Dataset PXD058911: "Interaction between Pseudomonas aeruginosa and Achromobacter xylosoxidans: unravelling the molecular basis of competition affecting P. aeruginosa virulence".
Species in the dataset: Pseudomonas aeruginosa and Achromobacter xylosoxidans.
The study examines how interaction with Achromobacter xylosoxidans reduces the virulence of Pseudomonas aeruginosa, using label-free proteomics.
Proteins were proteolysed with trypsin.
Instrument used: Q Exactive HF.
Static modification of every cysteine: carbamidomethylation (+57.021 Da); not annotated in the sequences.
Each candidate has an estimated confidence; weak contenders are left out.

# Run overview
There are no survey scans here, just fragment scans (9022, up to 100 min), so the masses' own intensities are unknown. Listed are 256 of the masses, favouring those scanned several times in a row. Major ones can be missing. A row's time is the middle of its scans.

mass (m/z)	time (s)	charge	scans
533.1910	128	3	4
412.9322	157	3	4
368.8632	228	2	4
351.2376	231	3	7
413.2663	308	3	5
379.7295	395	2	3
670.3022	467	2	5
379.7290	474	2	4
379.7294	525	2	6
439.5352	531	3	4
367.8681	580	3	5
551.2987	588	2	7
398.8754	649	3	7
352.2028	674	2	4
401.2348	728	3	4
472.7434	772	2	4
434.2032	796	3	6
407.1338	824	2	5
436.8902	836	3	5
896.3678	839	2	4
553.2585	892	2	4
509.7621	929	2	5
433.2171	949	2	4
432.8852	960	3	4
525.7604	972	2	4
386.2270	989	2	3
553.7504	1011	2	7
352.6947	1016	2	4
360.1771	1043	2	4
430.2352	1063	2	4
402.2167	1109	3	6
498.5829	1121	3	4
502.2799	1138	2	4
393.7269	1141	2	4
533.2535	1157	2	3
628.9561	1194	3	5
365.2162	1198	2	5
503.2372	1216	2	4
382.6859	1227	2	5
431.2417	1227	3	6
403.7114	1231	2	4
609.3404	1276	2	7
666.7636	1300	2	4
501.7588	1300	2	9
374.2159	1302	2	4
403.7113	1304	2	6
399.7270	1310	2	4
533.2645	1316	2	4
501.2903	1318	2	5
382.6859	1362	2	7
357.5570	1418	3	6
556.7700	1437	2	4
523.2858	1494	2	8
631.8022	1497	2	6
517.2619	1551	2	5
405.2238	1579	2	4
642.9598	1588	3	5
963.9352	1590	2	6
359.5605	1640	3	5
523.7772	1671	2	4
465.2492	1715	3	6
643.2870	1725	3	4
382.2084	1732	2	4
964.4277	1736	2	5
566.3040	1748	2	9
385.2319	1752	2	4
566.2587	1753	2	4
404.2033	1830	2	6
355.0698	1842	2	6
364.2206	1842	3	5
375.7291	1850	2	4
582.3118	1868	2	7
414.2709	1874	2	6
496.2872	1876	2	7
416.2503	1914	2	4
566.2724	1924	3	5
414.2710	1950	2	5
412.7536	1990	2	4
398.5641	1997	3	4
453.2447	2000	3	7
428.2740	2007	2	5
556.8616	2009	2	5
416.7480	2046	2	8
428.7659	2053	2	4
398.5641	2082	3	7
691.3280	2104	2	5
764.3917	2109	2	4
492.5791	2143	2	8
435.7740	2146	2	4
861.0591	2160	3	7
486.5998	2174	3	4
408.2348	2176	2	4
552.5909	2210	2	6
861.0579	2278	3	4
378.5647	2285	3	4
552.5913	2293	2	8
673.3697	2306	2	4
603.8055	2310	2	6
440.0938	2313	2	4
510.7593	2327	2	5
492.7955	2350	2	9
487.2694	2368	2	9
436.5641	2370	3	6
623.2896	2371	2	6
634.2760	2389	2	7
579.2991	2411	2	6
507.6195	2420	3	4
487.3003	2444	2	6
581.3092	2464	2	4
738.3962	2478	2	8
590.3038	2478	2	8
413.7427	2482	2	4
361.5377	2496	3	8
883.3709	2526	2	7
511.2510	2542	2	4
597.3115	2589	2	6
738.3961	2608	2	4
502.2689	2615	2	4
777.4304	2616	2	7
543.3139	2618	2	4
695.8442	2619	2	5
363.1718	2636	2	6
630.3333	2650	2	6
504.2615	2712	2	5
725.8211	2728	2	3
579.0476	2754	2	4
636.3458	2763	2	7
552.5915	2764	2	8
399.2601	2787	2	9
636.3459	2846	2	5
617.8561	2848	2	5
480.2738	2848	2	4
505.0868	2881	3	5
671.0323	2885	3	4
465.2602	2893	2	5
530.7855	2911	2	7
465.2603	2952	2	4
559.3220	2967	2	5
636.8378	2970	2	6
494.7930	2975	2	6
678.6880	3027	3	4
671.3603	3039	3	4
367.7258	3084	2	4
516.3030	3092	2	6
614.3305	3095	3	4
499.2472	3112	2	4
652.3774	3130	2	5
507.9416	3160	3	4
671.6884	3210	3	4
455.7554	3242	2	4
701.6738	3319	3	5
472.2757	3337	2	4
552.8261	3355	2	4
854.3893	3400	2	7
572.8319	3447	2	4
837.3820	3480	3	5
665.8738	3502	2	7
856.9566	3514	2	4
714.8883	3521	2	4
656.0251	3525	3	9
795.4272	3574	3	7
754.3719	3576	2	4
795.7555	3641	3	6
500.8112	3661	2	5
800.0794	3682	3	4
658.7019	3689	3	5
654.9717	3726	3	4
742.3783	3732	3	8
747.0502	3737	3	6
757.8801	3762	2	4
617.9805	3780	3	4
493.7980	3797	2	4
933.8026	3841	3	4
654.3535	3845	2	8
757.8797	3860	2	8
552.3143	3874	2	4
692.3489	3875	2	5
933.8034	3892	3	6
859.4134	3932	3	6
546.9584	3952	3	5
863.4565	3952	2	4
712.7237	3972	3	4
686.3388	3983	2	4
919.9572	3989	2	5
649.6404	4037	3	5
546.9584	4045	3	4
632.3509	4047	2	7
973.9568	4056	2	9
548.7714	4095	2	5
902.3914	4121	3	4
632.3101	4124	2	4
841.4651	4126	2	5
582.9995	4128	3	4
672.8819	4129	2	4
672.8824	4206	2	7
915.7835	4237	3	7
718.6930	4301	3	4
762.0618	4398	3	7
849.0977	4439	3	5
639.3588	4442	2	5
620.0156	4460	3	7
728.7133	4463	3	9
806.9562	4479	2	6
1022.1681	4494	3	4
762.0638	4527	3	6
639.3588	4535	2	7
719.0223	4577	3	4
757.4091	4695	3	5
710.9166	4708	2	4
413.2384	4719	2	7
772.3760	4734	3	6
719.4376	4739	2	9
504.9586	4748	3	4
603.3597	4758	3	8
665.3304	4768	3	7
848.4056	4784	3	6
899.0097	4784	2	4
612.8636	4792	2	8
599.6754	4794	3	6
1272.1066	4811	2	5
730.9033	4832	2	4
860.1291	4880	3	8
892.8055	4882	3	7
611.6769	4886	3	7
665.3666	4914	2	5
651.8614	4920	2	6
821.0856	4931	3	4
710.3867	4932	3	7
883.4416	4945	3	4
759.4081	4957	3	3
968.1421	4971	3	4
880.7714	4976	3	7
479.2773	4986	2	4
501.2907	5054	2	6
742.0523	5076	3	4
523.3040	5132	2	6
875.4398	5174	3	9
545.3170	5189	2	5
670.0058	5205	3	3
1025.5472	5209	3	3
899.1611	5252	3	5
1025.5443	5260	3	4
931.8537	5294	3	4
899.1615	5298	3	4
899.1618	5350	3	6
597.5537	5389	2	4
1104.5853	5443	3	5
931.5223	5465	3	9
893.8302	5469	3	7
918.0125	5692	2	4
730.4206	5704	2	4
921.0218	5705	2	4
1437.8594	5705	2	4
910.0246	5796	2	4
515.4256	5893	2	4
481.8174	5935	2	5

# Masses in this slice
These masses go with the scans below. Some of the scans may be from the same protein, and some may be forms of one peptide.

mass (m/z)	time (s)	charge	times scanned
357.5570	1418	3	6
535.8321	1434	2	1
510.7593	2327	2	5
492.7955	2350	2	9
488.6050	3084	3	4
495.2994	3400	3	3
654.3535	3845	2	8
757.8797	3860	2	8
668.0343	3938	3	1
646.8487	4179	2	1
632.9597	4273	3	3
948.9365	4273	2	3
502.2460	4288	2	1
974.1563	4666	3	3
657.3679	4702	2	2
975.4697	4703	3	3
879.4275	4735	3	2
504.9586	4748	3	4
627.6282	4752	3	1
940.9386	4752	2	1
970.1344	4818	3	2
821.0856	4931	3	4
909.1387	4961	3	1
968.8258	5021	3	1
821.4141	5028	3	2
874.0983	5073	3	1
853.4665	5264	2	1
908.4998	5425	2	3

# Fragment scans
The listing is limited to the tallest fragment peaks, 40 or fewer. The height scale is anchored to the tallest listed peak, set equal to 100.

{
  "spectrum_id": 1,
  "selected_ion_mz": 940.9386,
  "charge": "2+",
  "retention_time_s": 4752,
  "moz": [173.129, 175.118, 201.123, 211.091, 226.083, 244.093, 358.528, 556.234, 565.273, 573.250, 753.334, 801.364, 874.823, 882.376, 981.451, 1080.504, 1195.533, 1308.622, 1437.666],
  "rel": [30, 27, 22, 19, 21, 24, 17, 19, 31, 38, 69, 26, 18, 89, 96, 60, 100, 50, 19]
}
Labelled peaks: y1 +R at 175.118, y4 +QFD at 565.273, y6 +GM at 753.334, y7 +E at 882.376, y8 +V at 981.451, y9 +V at 1080.504, y10 +D at 1195.533, y11 +L at 1308.622, y12 +E at 1437.666, b2 +SL at 201.123, b5 +ENE at 573.250, b7 +LD at 801.364, a2 at 173.129, int EN-H2O at 226.083, int EN at 244.093
Suggested sequence: SLENELDVVEGMQFDR
Conf.: near certain

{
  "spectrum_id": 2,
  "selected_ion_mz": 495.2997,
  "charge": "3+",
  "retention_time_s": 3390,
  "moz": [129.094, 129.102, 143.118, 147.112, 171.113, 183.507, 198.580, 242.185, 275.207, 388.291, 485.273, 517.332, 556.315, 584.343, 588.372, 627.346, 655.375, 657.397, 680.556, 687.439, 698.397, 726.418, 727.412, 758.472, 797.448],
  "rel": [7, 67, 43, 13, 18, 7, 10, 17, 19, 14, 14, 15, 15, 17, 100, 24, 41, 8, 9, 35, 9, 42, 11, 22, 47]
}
Labelled peaks: y1 +K at 147.112, y2 +K at 275.207, y3 +L at 388.291, y4 +E at 517.332, y5 +A at 588.372, y6 +V at 687.439, y7 +A at 758.472, y13++ at 657.397, b2 +GI at 171.113, b5 +DKA at 485.273, b6 +V at 584.343, b7 +A at 655.375, b8 +A at 726.418, b9 +A at 797.448, y1-H2O at 129.102, a2 at 143.118, int LK at 242.185
Suggested sequence: GIDKAVAAAVAELKK
Conf.: near certain

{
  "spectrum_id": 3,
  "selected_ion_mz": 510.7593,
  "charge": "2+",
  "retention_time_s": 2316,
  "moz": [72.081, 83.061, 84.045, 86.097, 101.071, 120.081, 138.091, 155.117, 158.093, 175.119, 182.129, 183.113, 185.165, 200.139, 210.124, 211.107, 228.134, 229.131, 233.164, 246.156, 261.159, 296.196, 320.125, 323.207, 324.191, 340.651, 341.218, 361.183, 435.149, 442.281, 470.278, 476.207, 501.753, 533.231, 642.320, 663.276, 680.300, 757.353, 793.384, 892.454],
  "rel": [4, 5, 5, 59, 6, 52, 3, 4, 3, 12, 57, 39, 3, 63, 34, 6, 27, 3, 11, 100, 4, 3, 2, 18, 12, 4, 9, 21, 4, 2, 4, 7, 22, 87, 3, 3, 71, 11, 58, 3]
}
Labelled peaks: y1 +R at 175.119, y2 +A at 246.156, y3 +D at 361.183, y4 +D at 476.207, y5 +G at 533.231, y6 +F at 680.300, y6++ at 340.651, y7 +L at 793.384, y8 +V at 892.454, b2 +QV at 228.134, b3 +L at 341.218, y1-NH3 at 158.093, y2-NH3 at 229.131, y6-NH3 at 663.276, b2-H2O at 210.124, b2-NH3 at 211.107, b3-H2O at 323.207, b3-NH3 at 324.191, b4-H2O at 470.278, b6-H2O at 642.320, b7-H2O at 757.353, a1 at 101.071, a2 at 200.139, precursor-H2O++ at 501.753, int LF-CO at 233.164, int LF at 261.159, int FGD at 320.125, int FGDD at 435.149, immonium V at 72.081, immonium Q-NH3 at 84.045, immonium L/I at 86.097, immonium F at 120.081
Suggested sequence: QVLFGDDAR
Conf.: near certain

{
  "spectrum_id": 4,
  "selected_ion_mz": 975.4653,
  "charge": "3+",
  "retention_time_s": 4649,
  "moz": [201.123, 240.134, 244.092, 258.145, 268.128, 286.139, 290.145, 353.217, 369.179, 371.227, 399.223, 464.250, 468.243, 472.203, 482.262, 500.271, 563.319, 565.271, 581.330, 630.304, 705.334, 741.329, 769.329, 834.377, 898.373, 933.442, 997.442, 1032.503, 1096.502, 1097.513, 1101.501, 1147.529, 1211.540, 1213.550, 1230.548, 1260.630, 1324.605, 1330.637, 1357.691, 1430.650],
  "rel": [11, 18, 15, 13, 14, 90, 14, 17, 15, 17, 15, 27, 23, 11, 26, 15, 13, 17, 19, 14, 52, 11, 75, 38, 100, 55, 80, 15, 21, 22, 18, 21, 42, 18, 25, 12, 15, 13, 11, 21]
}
Labelled peaks: y2 +DR at 290.145, y4 +QF at 565.271, y6 +GM[Oxidation] at 769.329, y7 +E at 898.373, y8 +V at 997.442, y9 +V at 1096.502, y10 +D at 1211.540, b3 +EGV at 286.139, b4 +I at 399.223, b5 +T at 500.271, b13 at 1357.691, y6-CH4SO at 705.334, y7-CH4SO at 834.377, y8-CH4SO at 933.442, y10-CH4SO at 1147.529, b3-H2O at 268.128, b5-H2O at 482.262, b6-H2O at 581.330, a3 at 258.145, a4 at 371.227, int TV at 201.123, int EN at 244.092, int NELD at 472.203, y9 M+1 at 1097.513
Suggested sequence: EGVITVEDGKSLENELDVVEGM[Oxidation]QFDR
Conf.: very likely

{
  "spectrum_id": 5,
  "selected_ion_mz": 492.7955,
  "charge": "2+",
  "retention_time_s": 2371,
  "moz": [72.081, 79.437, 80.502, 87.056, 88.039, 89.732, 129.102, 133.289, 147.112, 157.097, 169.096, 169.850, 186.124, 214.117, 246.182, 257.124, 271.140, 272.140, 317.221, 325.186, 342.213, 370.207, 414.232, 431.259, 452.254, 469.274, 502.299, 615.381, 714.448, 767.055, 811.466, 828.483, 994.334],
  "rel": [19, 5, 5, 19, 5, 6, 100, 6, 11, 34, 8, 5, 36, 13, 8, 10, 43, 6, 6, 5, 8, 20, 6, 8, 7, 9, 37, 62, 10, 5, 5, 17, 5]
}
Labelled peaks: y1 +K at 147.112, y2 +V at 246.182, y3 +A at 317.221, y4 +N at 431.259, y5 +A at 502.299, y6 +L at 615.381, y7 +V at 714.448, y8 +N at 828.483, b2 +GV at 157.097, b3 +N at 271.140, b4 +V at 370.207, y4-NH3 at 414.232, y8-NH3 at 811.466, a2 at 129.102, a4 at 342.213, int VN-CO at 186.124, int VN at 214.117, int ANA at 257.124, immonium V at 72.081, immonium N at 87.056
Suggested sequence: GVNVLANAVK
Conf.: near certain

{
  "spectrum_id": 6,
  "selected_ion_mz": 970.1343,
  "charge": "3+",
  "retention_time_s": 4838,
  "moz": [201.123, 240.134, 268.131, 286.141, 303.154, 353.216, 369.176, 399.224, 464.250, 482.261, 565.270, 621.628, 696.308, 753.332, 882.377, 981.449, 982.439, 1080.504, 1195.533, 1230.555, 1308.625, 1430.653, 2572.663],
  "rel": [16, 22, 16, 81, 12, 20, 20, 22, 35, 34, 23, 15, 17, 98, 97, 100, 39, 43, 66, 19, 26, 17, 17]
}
Compared with scan 4, the neutral mass is about 15.99 Da lighter. Recurring here: that scan's b3, b4 and y4. Shifted by that mass: scan 4's y6 to 753.332, y7 to 882.377, y8 to 981.449, y9 to 1080.504, y10 to 1195.533.
Labelled peaks: y4 at 565.270, y5 +M at 696.308, y6 +G at 753.332, y7 +E at 882.377, y8 +V at 981.449, y9 +V at 1080.504, y10 +D at 1195.533, y11 +L at 1308.625, b3 +EGV at 286.141, b4 +I at 399.224, b3-H2O at 268.131, b5-H2O at 482.261, int TV at 201.123
Suggested sequence: EGVITVEDGKSLENELDVVEGMQFDR
Conf.: very likely

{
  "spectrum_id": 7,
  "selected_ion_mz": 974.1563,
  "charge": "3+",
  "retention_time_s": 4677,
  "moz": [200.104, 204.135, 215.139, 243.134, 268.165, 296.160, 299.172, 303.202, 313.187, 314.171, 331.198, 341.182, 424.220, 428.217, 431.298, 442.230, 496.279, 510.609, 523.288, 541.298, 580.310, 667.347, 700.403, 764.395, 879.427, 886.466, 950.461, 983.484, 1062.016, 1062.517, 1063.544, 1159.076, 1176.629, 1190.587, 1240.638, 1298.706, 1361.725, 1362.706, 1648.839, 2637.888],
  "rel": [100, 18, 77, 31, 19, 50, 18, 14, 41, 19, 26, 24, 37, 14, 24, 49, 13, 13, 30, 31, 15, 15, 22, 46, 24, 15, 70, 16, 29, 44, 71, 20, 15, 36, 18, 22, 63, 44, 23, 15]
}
Labelled peaks: y2 +GK at 204.135, y3 +V at 303.202, y4 +K at 431.298, y7 +AM[Oxidation]D at 764.395, y8 +D at 879.427, y9 +A at 950.461, y10 +I at 1063.544, y11 +I at 1176.629, y21++ at 1062.016, y24++ +GSI at 1190.587, b2 +EI at 243.134, b3 +A at 314.171, b4 +Q at 442.230, b5 +V at 541.298, y7-CH4SO at 700.403, y9-CH4SO at 886.466, b3-H2O at 296.160, b4-H2O at 424.220, b5-H2O at 523.288, b6-H2O at 580.310, b7-H2O at 667.347, a2 at 215.139, int AQ at 200.104, int AQV at 299.172, int IAQ at 313.187, y21++ M+1 at 1062.517
Suggested sequence: EIAQVGSISANSDSSIGQIIADAM[Oxidation]DKVGK
Conf.: near certain

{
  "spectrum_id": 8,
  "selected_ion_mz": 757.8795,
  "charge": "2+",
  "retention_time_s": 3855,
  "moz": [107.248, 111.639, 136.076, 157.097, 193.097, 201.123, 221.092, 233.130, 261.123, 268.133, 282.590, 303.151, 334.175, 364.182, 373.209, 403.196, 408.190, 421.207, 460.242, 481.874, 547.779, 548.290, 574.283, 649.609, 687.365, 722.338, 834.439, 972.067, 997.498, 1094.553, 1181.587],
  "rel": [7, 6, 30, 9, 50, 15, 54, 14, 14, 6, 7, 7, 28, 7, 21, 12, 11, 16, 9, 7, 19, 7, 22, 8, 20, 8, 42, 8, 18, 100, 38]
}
Labelled peaks: y3 +PEK at 373.209, y4 +S at 460.242, y5 +N at 574.283, y6 +I at 687.365, y7 +F at 834.439, y8 +Y at 997.498, y9 +P at 1094.553, y9++ at 547.779, y10 +S at 1181.587, b2 +GY at 221.092, b3 +L at 334.175, b4 +S at 421.207, b4-H2O at 403.196, a2 at 193.097, int LS at 201.123, int PY-CO at 233.130, int PY at 261.123, int PYF at 408.190, immonium Y at 136.076
Suggested sequence: GYLSPYFINSPEK
Conf.: near certain

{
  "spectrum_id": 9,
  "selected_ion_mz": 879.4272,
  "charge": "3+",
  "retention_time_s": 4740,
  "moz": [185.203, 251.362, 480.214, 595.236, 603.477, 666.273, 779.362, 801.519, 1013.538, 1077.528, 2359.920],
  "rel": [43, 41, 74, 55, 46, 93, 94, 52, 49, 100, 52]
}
Relative to scan 7, the neutral mass is about 284.19 Da lighter. Shifted by that mass: that scan's y7 to 480.214 (y4 here), y8 to 595.236 (y5 here), y9 to 666.273 (y6 here), y10 to 779.362 (y7 here).
Labelled peaks: y4 at 480.214, y5 +D at 595.236, y6 +A at 666.273, y7 +I at 779.362, y10 +GQI at 1077.528
Suggested sequence: EIAQVGSISANSDSSIGQIIADAM[Oxidation]DK
Conf.: toss-up

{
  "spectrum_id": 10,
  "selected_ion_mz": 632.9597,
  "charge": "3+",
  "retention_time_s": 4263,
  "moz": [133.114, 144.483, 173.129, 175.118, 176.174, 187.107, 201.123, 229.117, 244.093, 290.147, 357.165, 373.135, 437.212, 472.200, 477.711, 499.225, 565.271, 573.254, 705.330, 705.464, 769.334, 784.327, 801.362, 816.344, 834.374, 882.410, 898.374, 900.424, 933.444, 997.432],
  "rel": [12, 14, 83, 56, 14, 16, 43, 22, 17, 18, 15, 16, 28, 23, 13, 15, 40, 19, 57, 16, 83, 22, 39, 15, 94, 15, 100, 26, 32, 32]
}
Relative to scan 1, this peptide measures about 15.99 Da heavier. Shared peaks include scan 1's b2, b5, b7, y1 and y4. Shifted by that mass: that scan's y6 to 769.334, y7 to 898.374, y8 to 997.432.
Labelled peaks: y1 +R at 175.118, y2 +D at 290.147, y3 +F at 437.212, y4 +Q at 565.271, y6 +GM[Oxidation] at 769.334, y7 +E at 898.374, y8 +V at 997.432, y8++ at 499.225, b2 +SL at 201.123, b5 +ENE at 573.254, b7 +LD at 801.362, b8 +V at 900.424, y6-CH4SO at 705.330, y7-CH4SO at 834.374, y8-CH4SO at 933.444, b7-NH3 at 784.327, b8-H2O at 882.410, a2 at 173.129, int LD at 229.117, int EN at 244.093, int ENE at 373.135, int NELD at 472.200
Suggested sequence: SLENELDVVEGM[Oxidation]QFDR
Conf.: near certain

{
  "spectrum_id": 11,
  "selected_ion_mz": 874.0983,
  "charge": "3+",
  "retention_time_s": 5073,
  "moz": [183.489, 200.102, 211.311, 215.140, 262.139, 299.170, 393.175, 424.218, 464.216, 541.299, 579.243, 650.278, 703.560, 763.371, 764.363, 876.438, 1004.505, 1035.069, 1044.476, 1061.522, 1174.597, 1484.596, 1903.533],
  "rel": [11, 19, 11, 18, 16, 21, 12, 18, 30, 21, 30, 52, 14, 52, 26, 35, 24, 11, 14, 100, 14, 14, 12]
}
Compared with scan 7, the neutral mass is about 300.17 Da lighter. Shared peaks include that scan's b5. Shifted by that mass: scan 7's y7 to 464.216 (y4 here), y8 to 579.243 (y5 here), y9 to 650.278 (y6 here), y10 to 763.371 (y7 here), y11 to 876.438 (y8 here).
Labelled peaks: y2 +DK at 262.139, y3 +M at 393.175, y4 +A at 464.216, y5 +D at 579.243, y6 +A at 650.278, y7 +I at 763.371, y8 +I at 876.438, y9 +Q at 1004.505, y10 +G at 1061.522, y11 +I at 1174.597, b5 at 541.299, b4-H2O at 424.218, a2 at 215.140, int AQ at 200.102, int AQV at 299.170
Suggested sequence: EIAQVGSISANSDSSIGQIIADAMDK
Conf.: very likely

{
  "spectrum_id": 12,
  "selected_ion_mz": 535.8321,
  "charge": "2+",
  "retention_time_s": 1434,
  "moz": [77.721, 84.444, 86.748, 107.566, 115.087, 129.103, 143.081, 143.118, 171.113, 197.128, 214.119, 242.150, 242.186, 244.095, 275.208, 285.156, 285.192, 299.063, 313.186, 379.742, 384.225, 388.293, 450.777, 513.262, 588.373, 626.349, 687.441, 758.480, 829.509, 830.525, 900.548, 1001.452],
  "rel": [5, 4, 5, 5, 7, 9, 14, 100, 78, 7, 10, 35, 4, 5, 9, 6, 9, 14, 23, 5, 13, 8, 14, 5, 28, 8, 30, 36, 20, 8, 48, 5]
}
Compared with scan 2, this peptide measures about 413.23 Da lighter. Shared peaks include that scan's y2, y3, y5, y6 and y7. Moved by the same mass, divided by the ion's charge: that scan's b6 to 171.113 (b2 here), b7 to 242.150 (b3 here), b8 to 313.186 (b4 here), b9 to 384.225 (b5 here), y13++ to 450.777 (y9++ here).
Labelled peaks: y2 +KK at 275.208, y3 +L at 388.293, y5 +AE at 588.373, y6 +V at 687.441, y7 +A at 758.480, y7++ at 379.742, y8 +A at 829.509, y9 +A at 900.548, y9++ at 450.777, b2 +AV at 171.113, b3 +A at 242.150, b4 +A at 313.186, b5 +A at 384.225, y1-H2O at 129.103, a2 at 143.118, a4 at 285.192, int AA-CO at 115.087, int AA at 143.081, int AAA at 214.119, int LK at 242.186
Suggested sequence: AVAAAVAELKK
Conf.: near certain

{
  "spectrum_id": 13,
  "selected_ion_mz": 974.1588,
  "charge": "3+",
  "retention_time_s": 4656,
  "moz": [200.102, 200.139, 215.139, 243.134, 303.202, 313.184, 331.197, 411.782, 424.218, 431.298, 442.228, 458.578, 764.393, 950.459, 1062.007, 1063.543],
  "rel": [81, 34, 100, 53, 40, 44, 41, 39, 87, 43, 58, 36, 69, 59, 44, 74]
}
The same precursor as scan 7 and at about the same time. The peaks in common include that scan's b2, b4, y3, y4, y7, y9, y10 and y21++.
Labelled peaks: y3 +VGK at 303.202, y4 +K at 431.298, y7 +AM[Oxidation]D at 764.393, y9 +AD at 950.459, y10 +I at 1063.543, y21++ at 1062.007, b2 +EI at 243.134, b4 +AQ at 442.228, b4-H2O at 424.218, a2 at 215.139, int AQ at 200.102, int IAQ at 313.184
Suggested sequence: EIAQVGSISANSDSSIGQIIADAM[Oxidation]DKVGK
Conf.: very likely

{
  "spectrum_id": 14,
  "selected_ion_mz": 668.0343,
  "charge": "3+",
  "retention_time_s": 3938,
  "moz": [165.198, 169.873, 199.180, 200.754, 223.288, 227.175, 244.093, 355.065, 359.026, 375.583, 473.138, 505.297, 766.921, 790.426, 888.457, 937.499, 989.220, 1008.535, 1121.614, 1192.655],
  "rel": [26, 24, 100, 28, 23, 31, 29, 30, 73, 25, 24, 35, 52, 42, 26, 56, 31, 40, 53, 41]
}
Labelled peaks: y4 at 505.297, y7 +GLD at 790.426, y8 +F at 937.499, y9 +A at 1008.535, y10 +L at 1121.614, y11 +A at 1192.655, y15++ at 766.921, y17++ +NE at 888.457, b2 +II at 227.175, a2 at 199.180, int NE at 244.093
Suggested sequence: IINEPTAAALAFGLDKTEK
Conf.: very likely

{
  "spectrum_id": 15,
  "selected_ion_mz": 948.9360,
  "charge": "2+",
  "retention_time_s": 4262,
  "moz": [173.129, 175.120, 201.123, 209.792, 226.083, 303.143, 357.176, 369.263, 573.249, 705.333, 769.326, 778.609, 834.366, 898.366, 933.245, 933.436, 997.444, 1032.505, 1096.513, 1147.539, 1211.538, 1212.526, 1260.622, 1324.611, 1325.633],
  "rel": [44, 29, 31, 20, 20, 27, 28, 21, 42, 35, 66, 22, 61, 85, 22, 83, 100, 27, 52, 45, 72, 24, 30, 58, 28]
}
Same neutral mass as scan 10, at another charge and at about the same time. Shared peaks include that scan's b2, b5, y1, y6, y7 and y8.
Labelled peaks: y1 +R at 175.120, y6 at 769.326, y7 +E at 898.366, y8 +V at 997.444, y9 +V at 1096.513, y10 +D at 1211.538, y11 +L at 1324.611, b2 +SL at 201.123, b5 +ENE at 573.249, y6-CH4SO at 705.333, y7-CH4SO at 834.366, y8-CH4SO at 933.436, y9-CH4SO at 1032.505, y10-CH4SO at 1147.539, y11-CH4SO at 1260.622, a2 at 173.129, int LEN at 357.176
Suggested sequence: SLENELDVVEGM[Oxidation]QFDR
Conf.: near certain

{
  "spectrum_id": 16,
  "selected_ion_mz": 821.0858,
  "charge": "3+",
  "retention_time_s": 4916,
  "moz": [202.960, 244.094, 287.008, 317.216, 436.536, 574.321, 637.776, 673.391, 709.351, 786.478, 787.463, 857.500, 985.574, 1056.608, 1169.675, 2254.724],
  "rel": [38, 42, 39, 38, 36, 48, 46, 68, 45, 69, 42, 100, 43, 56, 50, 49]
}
Labelled peaks: y3 +GLK at 317.216, y5 +QE at 574.321, y6 +V at 673.391, y7 +I at 786.478, y8 +A at 857.500, y9 +Q at 985.574, y10 +A at 1056.608, y11 +L at 1169.675, int AGD at 244.094
Suggested sequence: TSDNAGDGTTTATVLAQAIVQEGLK
Conf.: very likely

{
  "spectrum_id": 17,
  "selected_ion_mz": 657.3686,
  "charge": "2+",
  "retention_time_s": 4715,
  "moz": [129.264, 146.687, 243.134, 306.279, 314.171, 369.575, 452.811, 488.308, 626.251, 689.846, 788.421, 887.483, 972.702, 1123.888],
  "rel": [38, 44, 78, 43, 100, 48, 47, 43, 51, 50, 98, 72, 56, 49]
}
Labelled peaks: y6 at 788.421, y7 +V at 887.483, b2 +LE at 243.134, b3 +A at 314.171
Suggested sequence: LEALVEELIER
Conf.: very likely

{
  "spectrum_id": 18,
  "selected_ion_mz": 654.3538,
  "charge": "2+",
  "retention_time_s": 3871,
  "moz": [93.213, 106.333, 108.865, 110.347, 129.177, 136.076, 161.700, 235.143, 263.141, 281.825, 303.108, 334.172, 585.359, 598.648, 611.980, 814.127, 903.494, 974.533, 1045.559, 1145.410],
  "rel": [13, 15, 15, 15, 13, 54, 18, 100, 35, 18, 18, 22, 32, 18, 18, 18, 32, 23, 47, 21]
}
Labelled peaks: y5 at 585.359, y8 +GFN at 903.494, y9 +A at 974.533, y10 +A at 1045.559, b2 +YV at 263.141, b3 +A at 334.172, a2 at 235.143, immonium Y at 136.076
Suggested sequence: YVAAGFNPIDLK
Conf.: very likely

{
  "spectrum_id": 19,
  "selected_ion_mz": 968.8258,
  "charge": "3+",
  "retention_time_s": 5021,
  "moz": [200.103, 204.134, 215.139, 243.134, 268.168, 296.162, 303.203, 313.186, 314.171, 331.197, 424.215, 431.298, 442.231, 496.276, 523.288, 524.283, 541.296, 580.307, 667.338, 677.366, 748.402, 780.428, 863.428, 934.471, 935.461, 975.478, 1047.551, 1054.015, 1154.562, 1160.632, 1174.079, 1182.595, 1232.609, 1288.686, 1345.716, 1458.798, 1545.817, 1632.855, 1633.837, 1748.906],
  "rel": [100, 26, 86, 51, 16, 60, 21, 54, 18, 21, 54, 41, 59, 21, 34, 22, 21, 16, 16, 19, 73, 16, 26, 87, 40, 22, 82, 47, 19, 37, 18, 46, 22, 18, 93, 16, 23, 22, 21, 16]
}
Compared with scan 7, this peptide measures about 15.99 Da lighter. Recurring here: scan 7's b2, b3, b4, b5, y2, y3 and y4. Shifted by that mass: scan 7's y7 to 748.402, y8 to 863.428, y9 to 934.471, y10 to 1047.551, y11 to 1160.632.
Labelled peaks: y2 +GK at 204.134, y3 +V at 303.203, y4 +K at 431.298, y6 +MD at 677.366, y7 +A at 748.402, y8 +D at 863.428, y9 +A at 934.471, y10 +I at 1047.551, y10++ at 524.283, y11 +I at 1160.632, y12 +Q at 1288.686, y13 +G at 1345.716, y14 +I at 1458.798, y15 +S at 1545.817, y16 +S at 1632.855, y21++ at 1054.015, y24++ +GSI at 1182.595, b2 +EI at 243.134, b3 +A at 314.171, b4 +Q at 442.231, b5 +V at 541.296, y24-NH3++ at 1174.079, b3-H2O at 296.162, b4-H2O at 424.215, b5-H2O at 523.288, b6-H2O at 580.307, b7-H2O at 667.338, b8-H2O at 780.428, a2 at 215.139, int AQ at 200.103, int IAQ at 313.186
Suggested sequence: EIAQVGSISANSDSSIGQIIADAMDKVGK
Conf.: near certain

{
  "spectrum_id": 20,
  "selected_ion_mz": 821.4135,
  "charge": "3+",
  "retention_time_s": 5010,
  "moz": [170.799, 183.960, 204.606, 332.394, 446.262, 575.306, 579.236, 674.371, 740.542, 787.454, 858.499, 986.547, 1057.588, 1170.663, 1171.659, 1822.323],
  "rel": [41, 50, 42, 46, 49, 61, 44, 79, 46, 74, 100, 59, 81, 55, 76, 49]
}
Relative to scan 16, the neutral mass is about 0.98 Da heavier. Shifted by that mass: scan 16's y5 to 575.306, y6 to 674.371, y7 to 787.454, y8 to 858.499, y9 to 986.547.
Labelled peaks: y4 at 446.262, y5 +Q[Deamidated] at 575.306, y6 +V at 674.371, y7 +I at 787.454, y8 +A at 858.499, y9 +Q at 986.547, y10 +A at 1057.588, y11 +L at 1170.663, y11 M+1 at 1171.659
Suggested sequence: TSDNAGDGTTTATVLAQAIVQ[Deamidated]EGLK
Conf.: very likely

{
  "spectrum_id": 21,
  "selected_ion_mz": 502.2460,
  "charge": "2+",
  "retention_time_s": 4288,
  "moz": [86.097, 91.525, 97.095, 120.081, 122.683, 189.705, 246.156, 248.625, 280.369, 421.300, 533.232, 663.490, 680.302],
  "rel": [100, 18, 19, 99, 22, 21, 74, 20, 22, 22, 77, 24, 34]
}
Relative to scan 3, the neutral mass is about 17.03 Da lighter. Recurring here: scan 3's y2, y5 and y6.
Labelled peaks: y2 +AR at 246.156, y5 +GDD at 533.232, y6 +F at 680.302, immonium L/I at 86.097, immonium F at 120.081
Suggested sequence: [Gln->pyro-Glu]-QVLFGDDAR
Conf.: very likely

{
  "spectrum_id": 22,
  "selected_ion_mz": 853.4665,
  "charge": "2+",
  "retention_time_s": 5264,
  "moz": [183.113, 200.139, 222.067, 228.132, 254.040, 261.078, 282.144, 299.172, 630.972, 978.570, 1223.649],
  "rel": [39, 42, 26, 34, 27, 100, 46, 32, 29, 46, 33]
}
Labelled peaks: y8 at 978.570, b2 +QV at 228.132, b3 +A at 299.172, b3-NH3 at 282.144, a2 at 200.139
Suggested sequence: QVAALEDPFVLIFDK picked at isotope +1
Conf.: toss-up

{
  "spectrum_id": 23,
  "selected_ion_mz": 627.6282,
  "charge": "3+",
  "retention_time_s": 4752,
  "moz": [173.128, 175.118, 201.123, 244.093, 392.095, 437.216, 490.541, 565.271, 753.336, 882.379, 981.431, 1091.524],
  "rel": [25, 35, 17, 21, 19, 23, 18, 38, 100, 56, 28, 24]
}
Labelled peaks: y1 +R at 175.118, y3 +FD at 437.216, y4 +Q at 565.271, y6 +GM at 753.336, y7 +E at 882.379, y8 +V at 981.431, b2 +SL at 201.123, a2 at 173.128, int EN at 244.093
Suggested sequence: SLENELDVVEGMQFDR
Conf.: toss-up

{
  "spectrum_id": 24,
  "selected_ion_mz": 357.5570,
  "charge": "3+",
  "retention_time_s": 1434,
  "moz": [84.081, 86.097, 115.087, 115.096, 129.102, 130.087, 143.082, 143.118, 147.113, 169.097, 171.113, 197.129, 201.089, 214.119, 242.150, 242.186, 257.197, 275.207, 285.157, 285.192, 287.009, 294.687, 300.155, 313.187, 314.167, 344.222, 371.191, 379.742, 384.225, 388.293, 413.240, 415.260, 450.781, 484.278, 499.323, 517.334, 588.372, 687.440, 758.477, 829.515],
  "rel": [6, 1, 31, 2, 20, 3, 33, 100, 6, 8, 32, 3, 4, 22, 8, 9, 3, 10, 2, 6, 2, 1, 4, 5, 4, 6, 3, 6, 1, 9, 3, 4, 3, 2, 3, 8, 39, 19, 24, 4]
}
Same neutral mass as scan 12, at another charge and at about the same time. Shared peaks include that scan's y2, y3, y5, y6, y7, y7++, y8 and y9++.
Labelled peaks: y1 +K at 147.113, y2 +K at 275.207, y3 +L at 388.293, y4 +E at 517.334, y5 +A at 588.372, y5++ at 294.687, y6 +V at 687.440, y6++ at 344.222, y7 +A at 758.477, y7++ at 379.742, y8 +A at 829.515, y8++ at 415.260, y9++ +A at 450.781, b2 +AV at 171.113, b3 +A at 242.150, b4 +A at 313.187, b5 +A at 384.225, y1-H2O at 129.102, y1-NH3 at 130.087, y2-H2O at 257.197, y4-H2O at 499.323, a2 at 143.118, a4 at 285.192, int AA-CO at 115.087, int AA at 143.082, int AE at 201.089, int AAA at 214.119, int LK at 242.186, int VAE at 300.155, int AVAE at 371.191, int VAEL at 413.240, immonium K-NH3 at 84.081, immonium L/I at 86.097
Suggested sequence: AVAAAVAELKK
Conf.: near certain

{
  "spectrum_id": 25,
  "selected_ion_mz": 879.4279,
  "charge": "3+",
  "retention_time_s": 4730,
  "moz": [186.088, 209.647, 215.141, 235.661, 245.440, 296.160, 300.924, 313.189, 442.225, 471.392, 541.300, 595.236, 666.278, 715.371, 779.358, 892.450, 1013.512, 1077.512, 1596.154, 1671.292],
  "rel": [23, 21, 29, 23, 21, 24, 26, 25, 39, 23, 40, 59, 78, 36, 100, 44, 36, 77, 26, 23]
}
Compared with scan 11, this peptide measures about 15.99 Da heavier. The peaks in common include scan 11's b5. Shifted by that mass: scan 11's y5 to 595.236, y6 to 666.278, y7 to 779.358, y10 to 1077.512.
Labelled peaks: y5 at 595.236, y6 +A at 666.278, y7 +I at 779.358, y8 +I at 892.450, y10 +GQ at 1077.512, b4 at 442.225, b5 +V at 541.300, b3-H2O at 296.160, a2 at 215.141, int AN at 186.088
Suggested sequence: EIAQVGSISANSDSSIGQIIADAM[Oxidation]DK
Conf.: very likely

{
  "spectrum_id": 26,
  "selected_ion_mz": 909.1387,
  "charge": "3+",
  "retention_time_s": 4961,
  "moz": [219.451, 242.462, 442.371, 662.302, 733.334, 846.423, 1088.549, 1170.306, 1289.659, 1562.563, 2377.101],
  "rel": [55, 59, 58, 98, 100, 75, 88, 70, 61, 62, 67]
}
Labelled peaks: y6 at 662.302, y7 +A at 733.334, y8 +I at 846.423, y10 +IE at 1088.549, b25++ at 1289.659
Suggested sequence: KIAVYDLGGGTFDVSIIEIADVDGEK picked at isotope +1
Conf.: toss-up

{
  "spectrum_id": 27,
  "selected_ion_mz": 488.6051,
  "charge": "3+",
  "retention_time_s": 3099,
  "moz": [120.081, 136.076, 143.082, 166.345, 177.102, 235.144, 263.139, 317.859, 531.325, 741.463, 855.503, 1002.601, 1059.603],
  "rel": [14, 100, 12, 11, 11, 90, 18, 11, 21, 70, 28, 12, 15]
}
Against scan 18, this peptide measures about 156.10 Da heavier. The peaks in common include scan 18's b2. Moved by the same mass: scan 18's y5 to 741.463 (y6 here), y8 to 1059.603 (y9 here).
Labelled peaks: y4 at 531.325, y6 +PI at 741.463, y7 +N at 855.503, y9 +GF at 1059.603, b2 +YV at 263.139, a2 at 235.144, int AA at 143.082, immonium F at 120.081, immonium Y at 136.076
Suggested sequence: YVAAGFNPIDLKR
Conf.: very likely

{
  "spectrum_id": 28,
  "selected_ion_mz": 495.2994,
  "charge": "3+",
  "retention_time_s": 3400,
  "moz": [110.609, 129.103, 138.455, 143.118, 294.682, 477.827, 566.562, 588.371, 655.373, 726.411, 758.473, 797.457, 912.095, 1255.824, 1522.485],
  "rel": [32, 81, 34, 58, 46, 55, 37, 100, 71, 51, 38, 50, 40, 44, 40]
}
Same precursor as scan 2 and at about the same time. Recurring here: scan 2's b7, b8, b9, y5 and y7.
Labelled peaks: y5 at 588.371, y7 +AV at 758.473, b7 at 655.373, b8 +A at 726.411, b9 +A at 797.457, y1-H2O at 129.103, a2 at 143.118
Suggested sequence: GIDKAVAAAVAELKK
Conf.: very likely

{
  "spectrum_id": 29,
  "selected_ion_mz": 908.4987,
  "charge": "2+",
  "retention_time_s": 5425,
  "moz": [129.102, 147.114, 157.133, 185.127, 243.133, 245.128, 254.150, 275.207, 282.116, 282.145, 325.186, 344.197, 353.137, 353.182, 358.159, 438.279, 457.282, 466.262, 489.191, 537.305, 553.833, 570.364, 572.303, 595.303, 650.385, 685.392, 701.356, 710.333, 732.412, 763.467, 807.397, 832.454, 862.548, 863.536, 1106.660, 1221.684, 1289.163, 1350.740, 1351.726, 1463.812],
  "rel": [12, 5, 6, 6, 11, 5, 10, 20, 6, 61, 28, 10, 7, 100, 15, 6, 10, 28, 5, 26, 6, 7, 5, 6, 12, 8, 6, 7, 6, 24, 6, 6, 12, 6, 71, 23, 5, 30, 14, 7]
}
Labelled peaks: y1 +K at 147.114, y2 +K at 275.207, y4 +FD at 537.305, y5 +I at 650.385, y6 +L at 763.467, y7 +V at 862.548, y9 +PF at 1106.660, y9++ at 553.833, y10 +D at 1221.684, y11 +E at 1350.740, y12 +L at 1463.812, y12++ at 732.412, b3 +[Gln->pyro-Glu]-QVA at 282.145, b4 +A at 353.182, b5 +L at 466.262, b6 +E at 595.303, b7 +D at 710.333, b8 +P at 807.397, y1-H2O at 129.102, a3 at 254.150, a4 at 325.186, int AL-CO at 157.133, int AL at 185.127, int LE at 243.133, int PF at 245.128, int PFV at 344.197, int LED at 358.159, int PFVL at 457.282, int PFVLI at 570.364
Suggested sequence: [Gln->pyro-Glu]-QVAALEDPFVLIFDKK
Conf.: near certain

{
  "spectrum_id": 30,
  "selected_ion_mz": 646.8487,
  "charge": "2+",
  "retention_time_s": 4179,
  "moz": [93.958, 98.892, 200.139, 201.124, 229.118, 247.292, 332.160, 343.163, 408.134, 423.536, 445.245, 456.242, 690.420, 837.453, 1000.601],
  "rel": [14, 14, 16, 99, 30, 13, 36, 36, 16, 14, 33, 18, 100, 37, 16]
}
Labelled peaks: y6 at 690.420, y7 +M[Oxidation] at 837.453, b2 +DI at 229.118, b3 +N at 343.163, b4 +L at 456.242, a2 at 201.124, int PYA at 332.160, int PYAI at 445.245
Suggested sequence: DINLM[Oxidation]PYAIVK
Conf.: very likely

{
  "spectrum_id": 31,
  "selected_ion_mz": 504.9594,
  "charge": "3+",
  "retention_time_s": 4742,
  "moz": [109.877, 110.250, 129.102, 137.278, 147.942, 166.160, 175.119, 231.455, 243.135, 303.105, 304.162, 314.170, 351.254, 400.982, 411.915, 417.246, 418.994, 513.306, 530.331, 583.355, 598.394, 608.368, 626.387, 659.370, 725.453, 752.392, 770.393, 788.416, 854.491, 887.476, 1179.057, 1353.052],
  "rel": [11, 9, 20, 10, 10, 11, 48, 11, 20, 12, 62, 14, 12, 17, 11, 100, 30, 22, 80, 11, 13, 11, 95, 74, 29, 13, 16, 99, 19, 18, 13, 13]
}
Against scan 17, the neutral mass is about 199.13 Da heavier. Recurring here: that scan's y6 and y7. Moved by the same mass: that scan's b3 to 513.306 (b5 here).
Labelled peaks: y1 +R at 175.119, y2 +E at 304.162, y3 +I at 417.246, y4 +L at 530.331, y5 +E at 659.370, y6 +E at 788.416, y7 +V at 887.476, b5 at 513.306, b6 +L at 626.387, b7 +V at 725.453, b8 +E at 854.491, a6 at 598.394, int LE at 243.135, int LEA at 314.170
Suggested sequence: AKLEALVEELIER
Conf.: near certain

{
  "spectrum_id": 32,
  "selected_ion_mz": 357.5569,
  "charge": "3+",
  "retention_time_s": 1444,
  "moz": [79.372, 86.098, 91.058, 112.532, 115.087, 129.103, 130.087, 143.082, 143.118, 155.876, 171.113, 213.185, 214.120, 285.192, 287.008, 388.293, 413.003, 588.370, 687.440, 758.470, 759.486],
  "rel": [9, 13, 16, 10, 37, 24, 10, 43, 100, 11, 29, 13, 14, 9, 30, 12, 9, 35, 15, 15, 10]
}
The same precursor as scan 24 and at about the same time. Recurring here: scan 24's b2, y3, y5, y6 and y7.
Labelled peaks: y3 +LKK at 388.293, y5 +AE at 588.370, y6 +V at 687.440, y7 +A at 758.470, b2 +AV at 171.113, y1-H2O at 129.103, y1-NH3 at 130.087, a2 at 143.118, int AA-CO at 115.087, int AA at 143.082, int AAA at 214.120, immonium L/I at 86.098
Suggested sequence: AVAAAVAELKK
Conf.: near certain

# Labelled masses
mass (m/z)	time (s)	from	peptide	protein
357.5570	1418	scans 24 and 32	AVAAAVAELKK	groL
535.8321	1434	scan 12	AVAAAVAELKK	groL
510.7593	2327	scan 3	QVLFGDDAR	groL
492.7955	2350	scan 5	GVNVLANAVK	groL
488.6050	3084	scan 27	YVAAGFNPIDLKR	groL
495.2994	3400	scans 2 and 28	GIDKAVAAAVAELKK	groL
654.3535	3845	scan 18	YVAAGFNPIDLK	groL
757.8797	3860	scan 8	GYLSPYFINSPEK	groL
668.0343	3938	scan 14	IINEPTAAALAFGLDKTEK	dnaK
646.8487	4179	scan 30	DINLM[Oxidation]PYAIVK	dnaK
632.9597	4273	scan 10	SLENELDVVEGM[Oxidation]QFDR	groL
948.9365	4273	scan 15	SLENELDVVEGM[Oxidation]QFDR	groL
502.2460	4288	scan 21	[Gln->pyro-Glu]-QVLFGDDAR	groL
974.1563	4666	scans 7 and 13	EIAQVGSISANSDSSIGQIIADAM[Oxidation]DKVGK	groL
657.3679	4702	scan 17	LEALVEELIER	dnaK
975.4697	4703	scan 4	EGVITVEDGKSLENELDVVEGM[Oxidation]QFDR	groL
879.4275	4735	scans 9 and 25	EIAQVGSISANSDSSIGQIIADAM[Oxidation]DK	groL
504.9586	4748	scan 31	AKLEALVEELIER	dnaK
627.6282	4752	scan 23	SLENELDVVEGMQFDR (only a guess)	groL, if the peptide is right
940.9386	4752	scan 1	SLENELDVVEGMQFDR	groL
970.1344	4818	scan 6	EGVITVEDGKSLENELDVVEGMQFDR	groL
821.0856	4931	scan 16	TSDNAGDGTTTATVLAQAIVQEGLK	groL
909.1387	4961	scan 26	KIAVYDLGGGTFDVSIIEIADVDGEK picked at isotope +1 (uncertain)	dnaK, if the peptide is right
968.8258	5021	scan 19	EIAQVGSISANSDSSIGQIIADAMDKVGK	groL
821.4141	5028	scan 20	TSDNAGDGTTTATVLAQAIVQ[Deamidated]EGLK	groL
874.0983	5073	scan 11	EIAQVGSISANSDSSIGQIIADAMDK	groL
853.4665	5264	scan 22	QVAALEDPFVLIFDK picked at isotope +1 (uncertain)	groL, if the peptide is right
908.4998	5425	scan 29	[Gln->pyro-Glu]-QVAALEDPFVLIFDKK	groL

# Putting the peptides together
- Scans 1, 2, 3, 4, 5, 6, 7, 8, 10, 11, 12, 13, 15, 16, 18, 19, 20, 21, 24, 25, 27, 28, 29 and 32: 13 peptides of Chaperonin GroEL (groL, A0A0D6IKY6, Alcaligenes xylosoxydans). These scans cover residues 5-13, 19-28, 81-133 and 143-226 of its 546 residues. Scans 9, 22 and 23 may belong here too.
- Scans 14, 17, 30 and 31: 4 peptides of Chaperone protein DnaK (dnaK, A0A1R1JM54, Alcaligenes xylosoxydans). These scans cover residues 85-95, 168-186 and 304-316 of its 641 residues. Scan 26 may belong here too.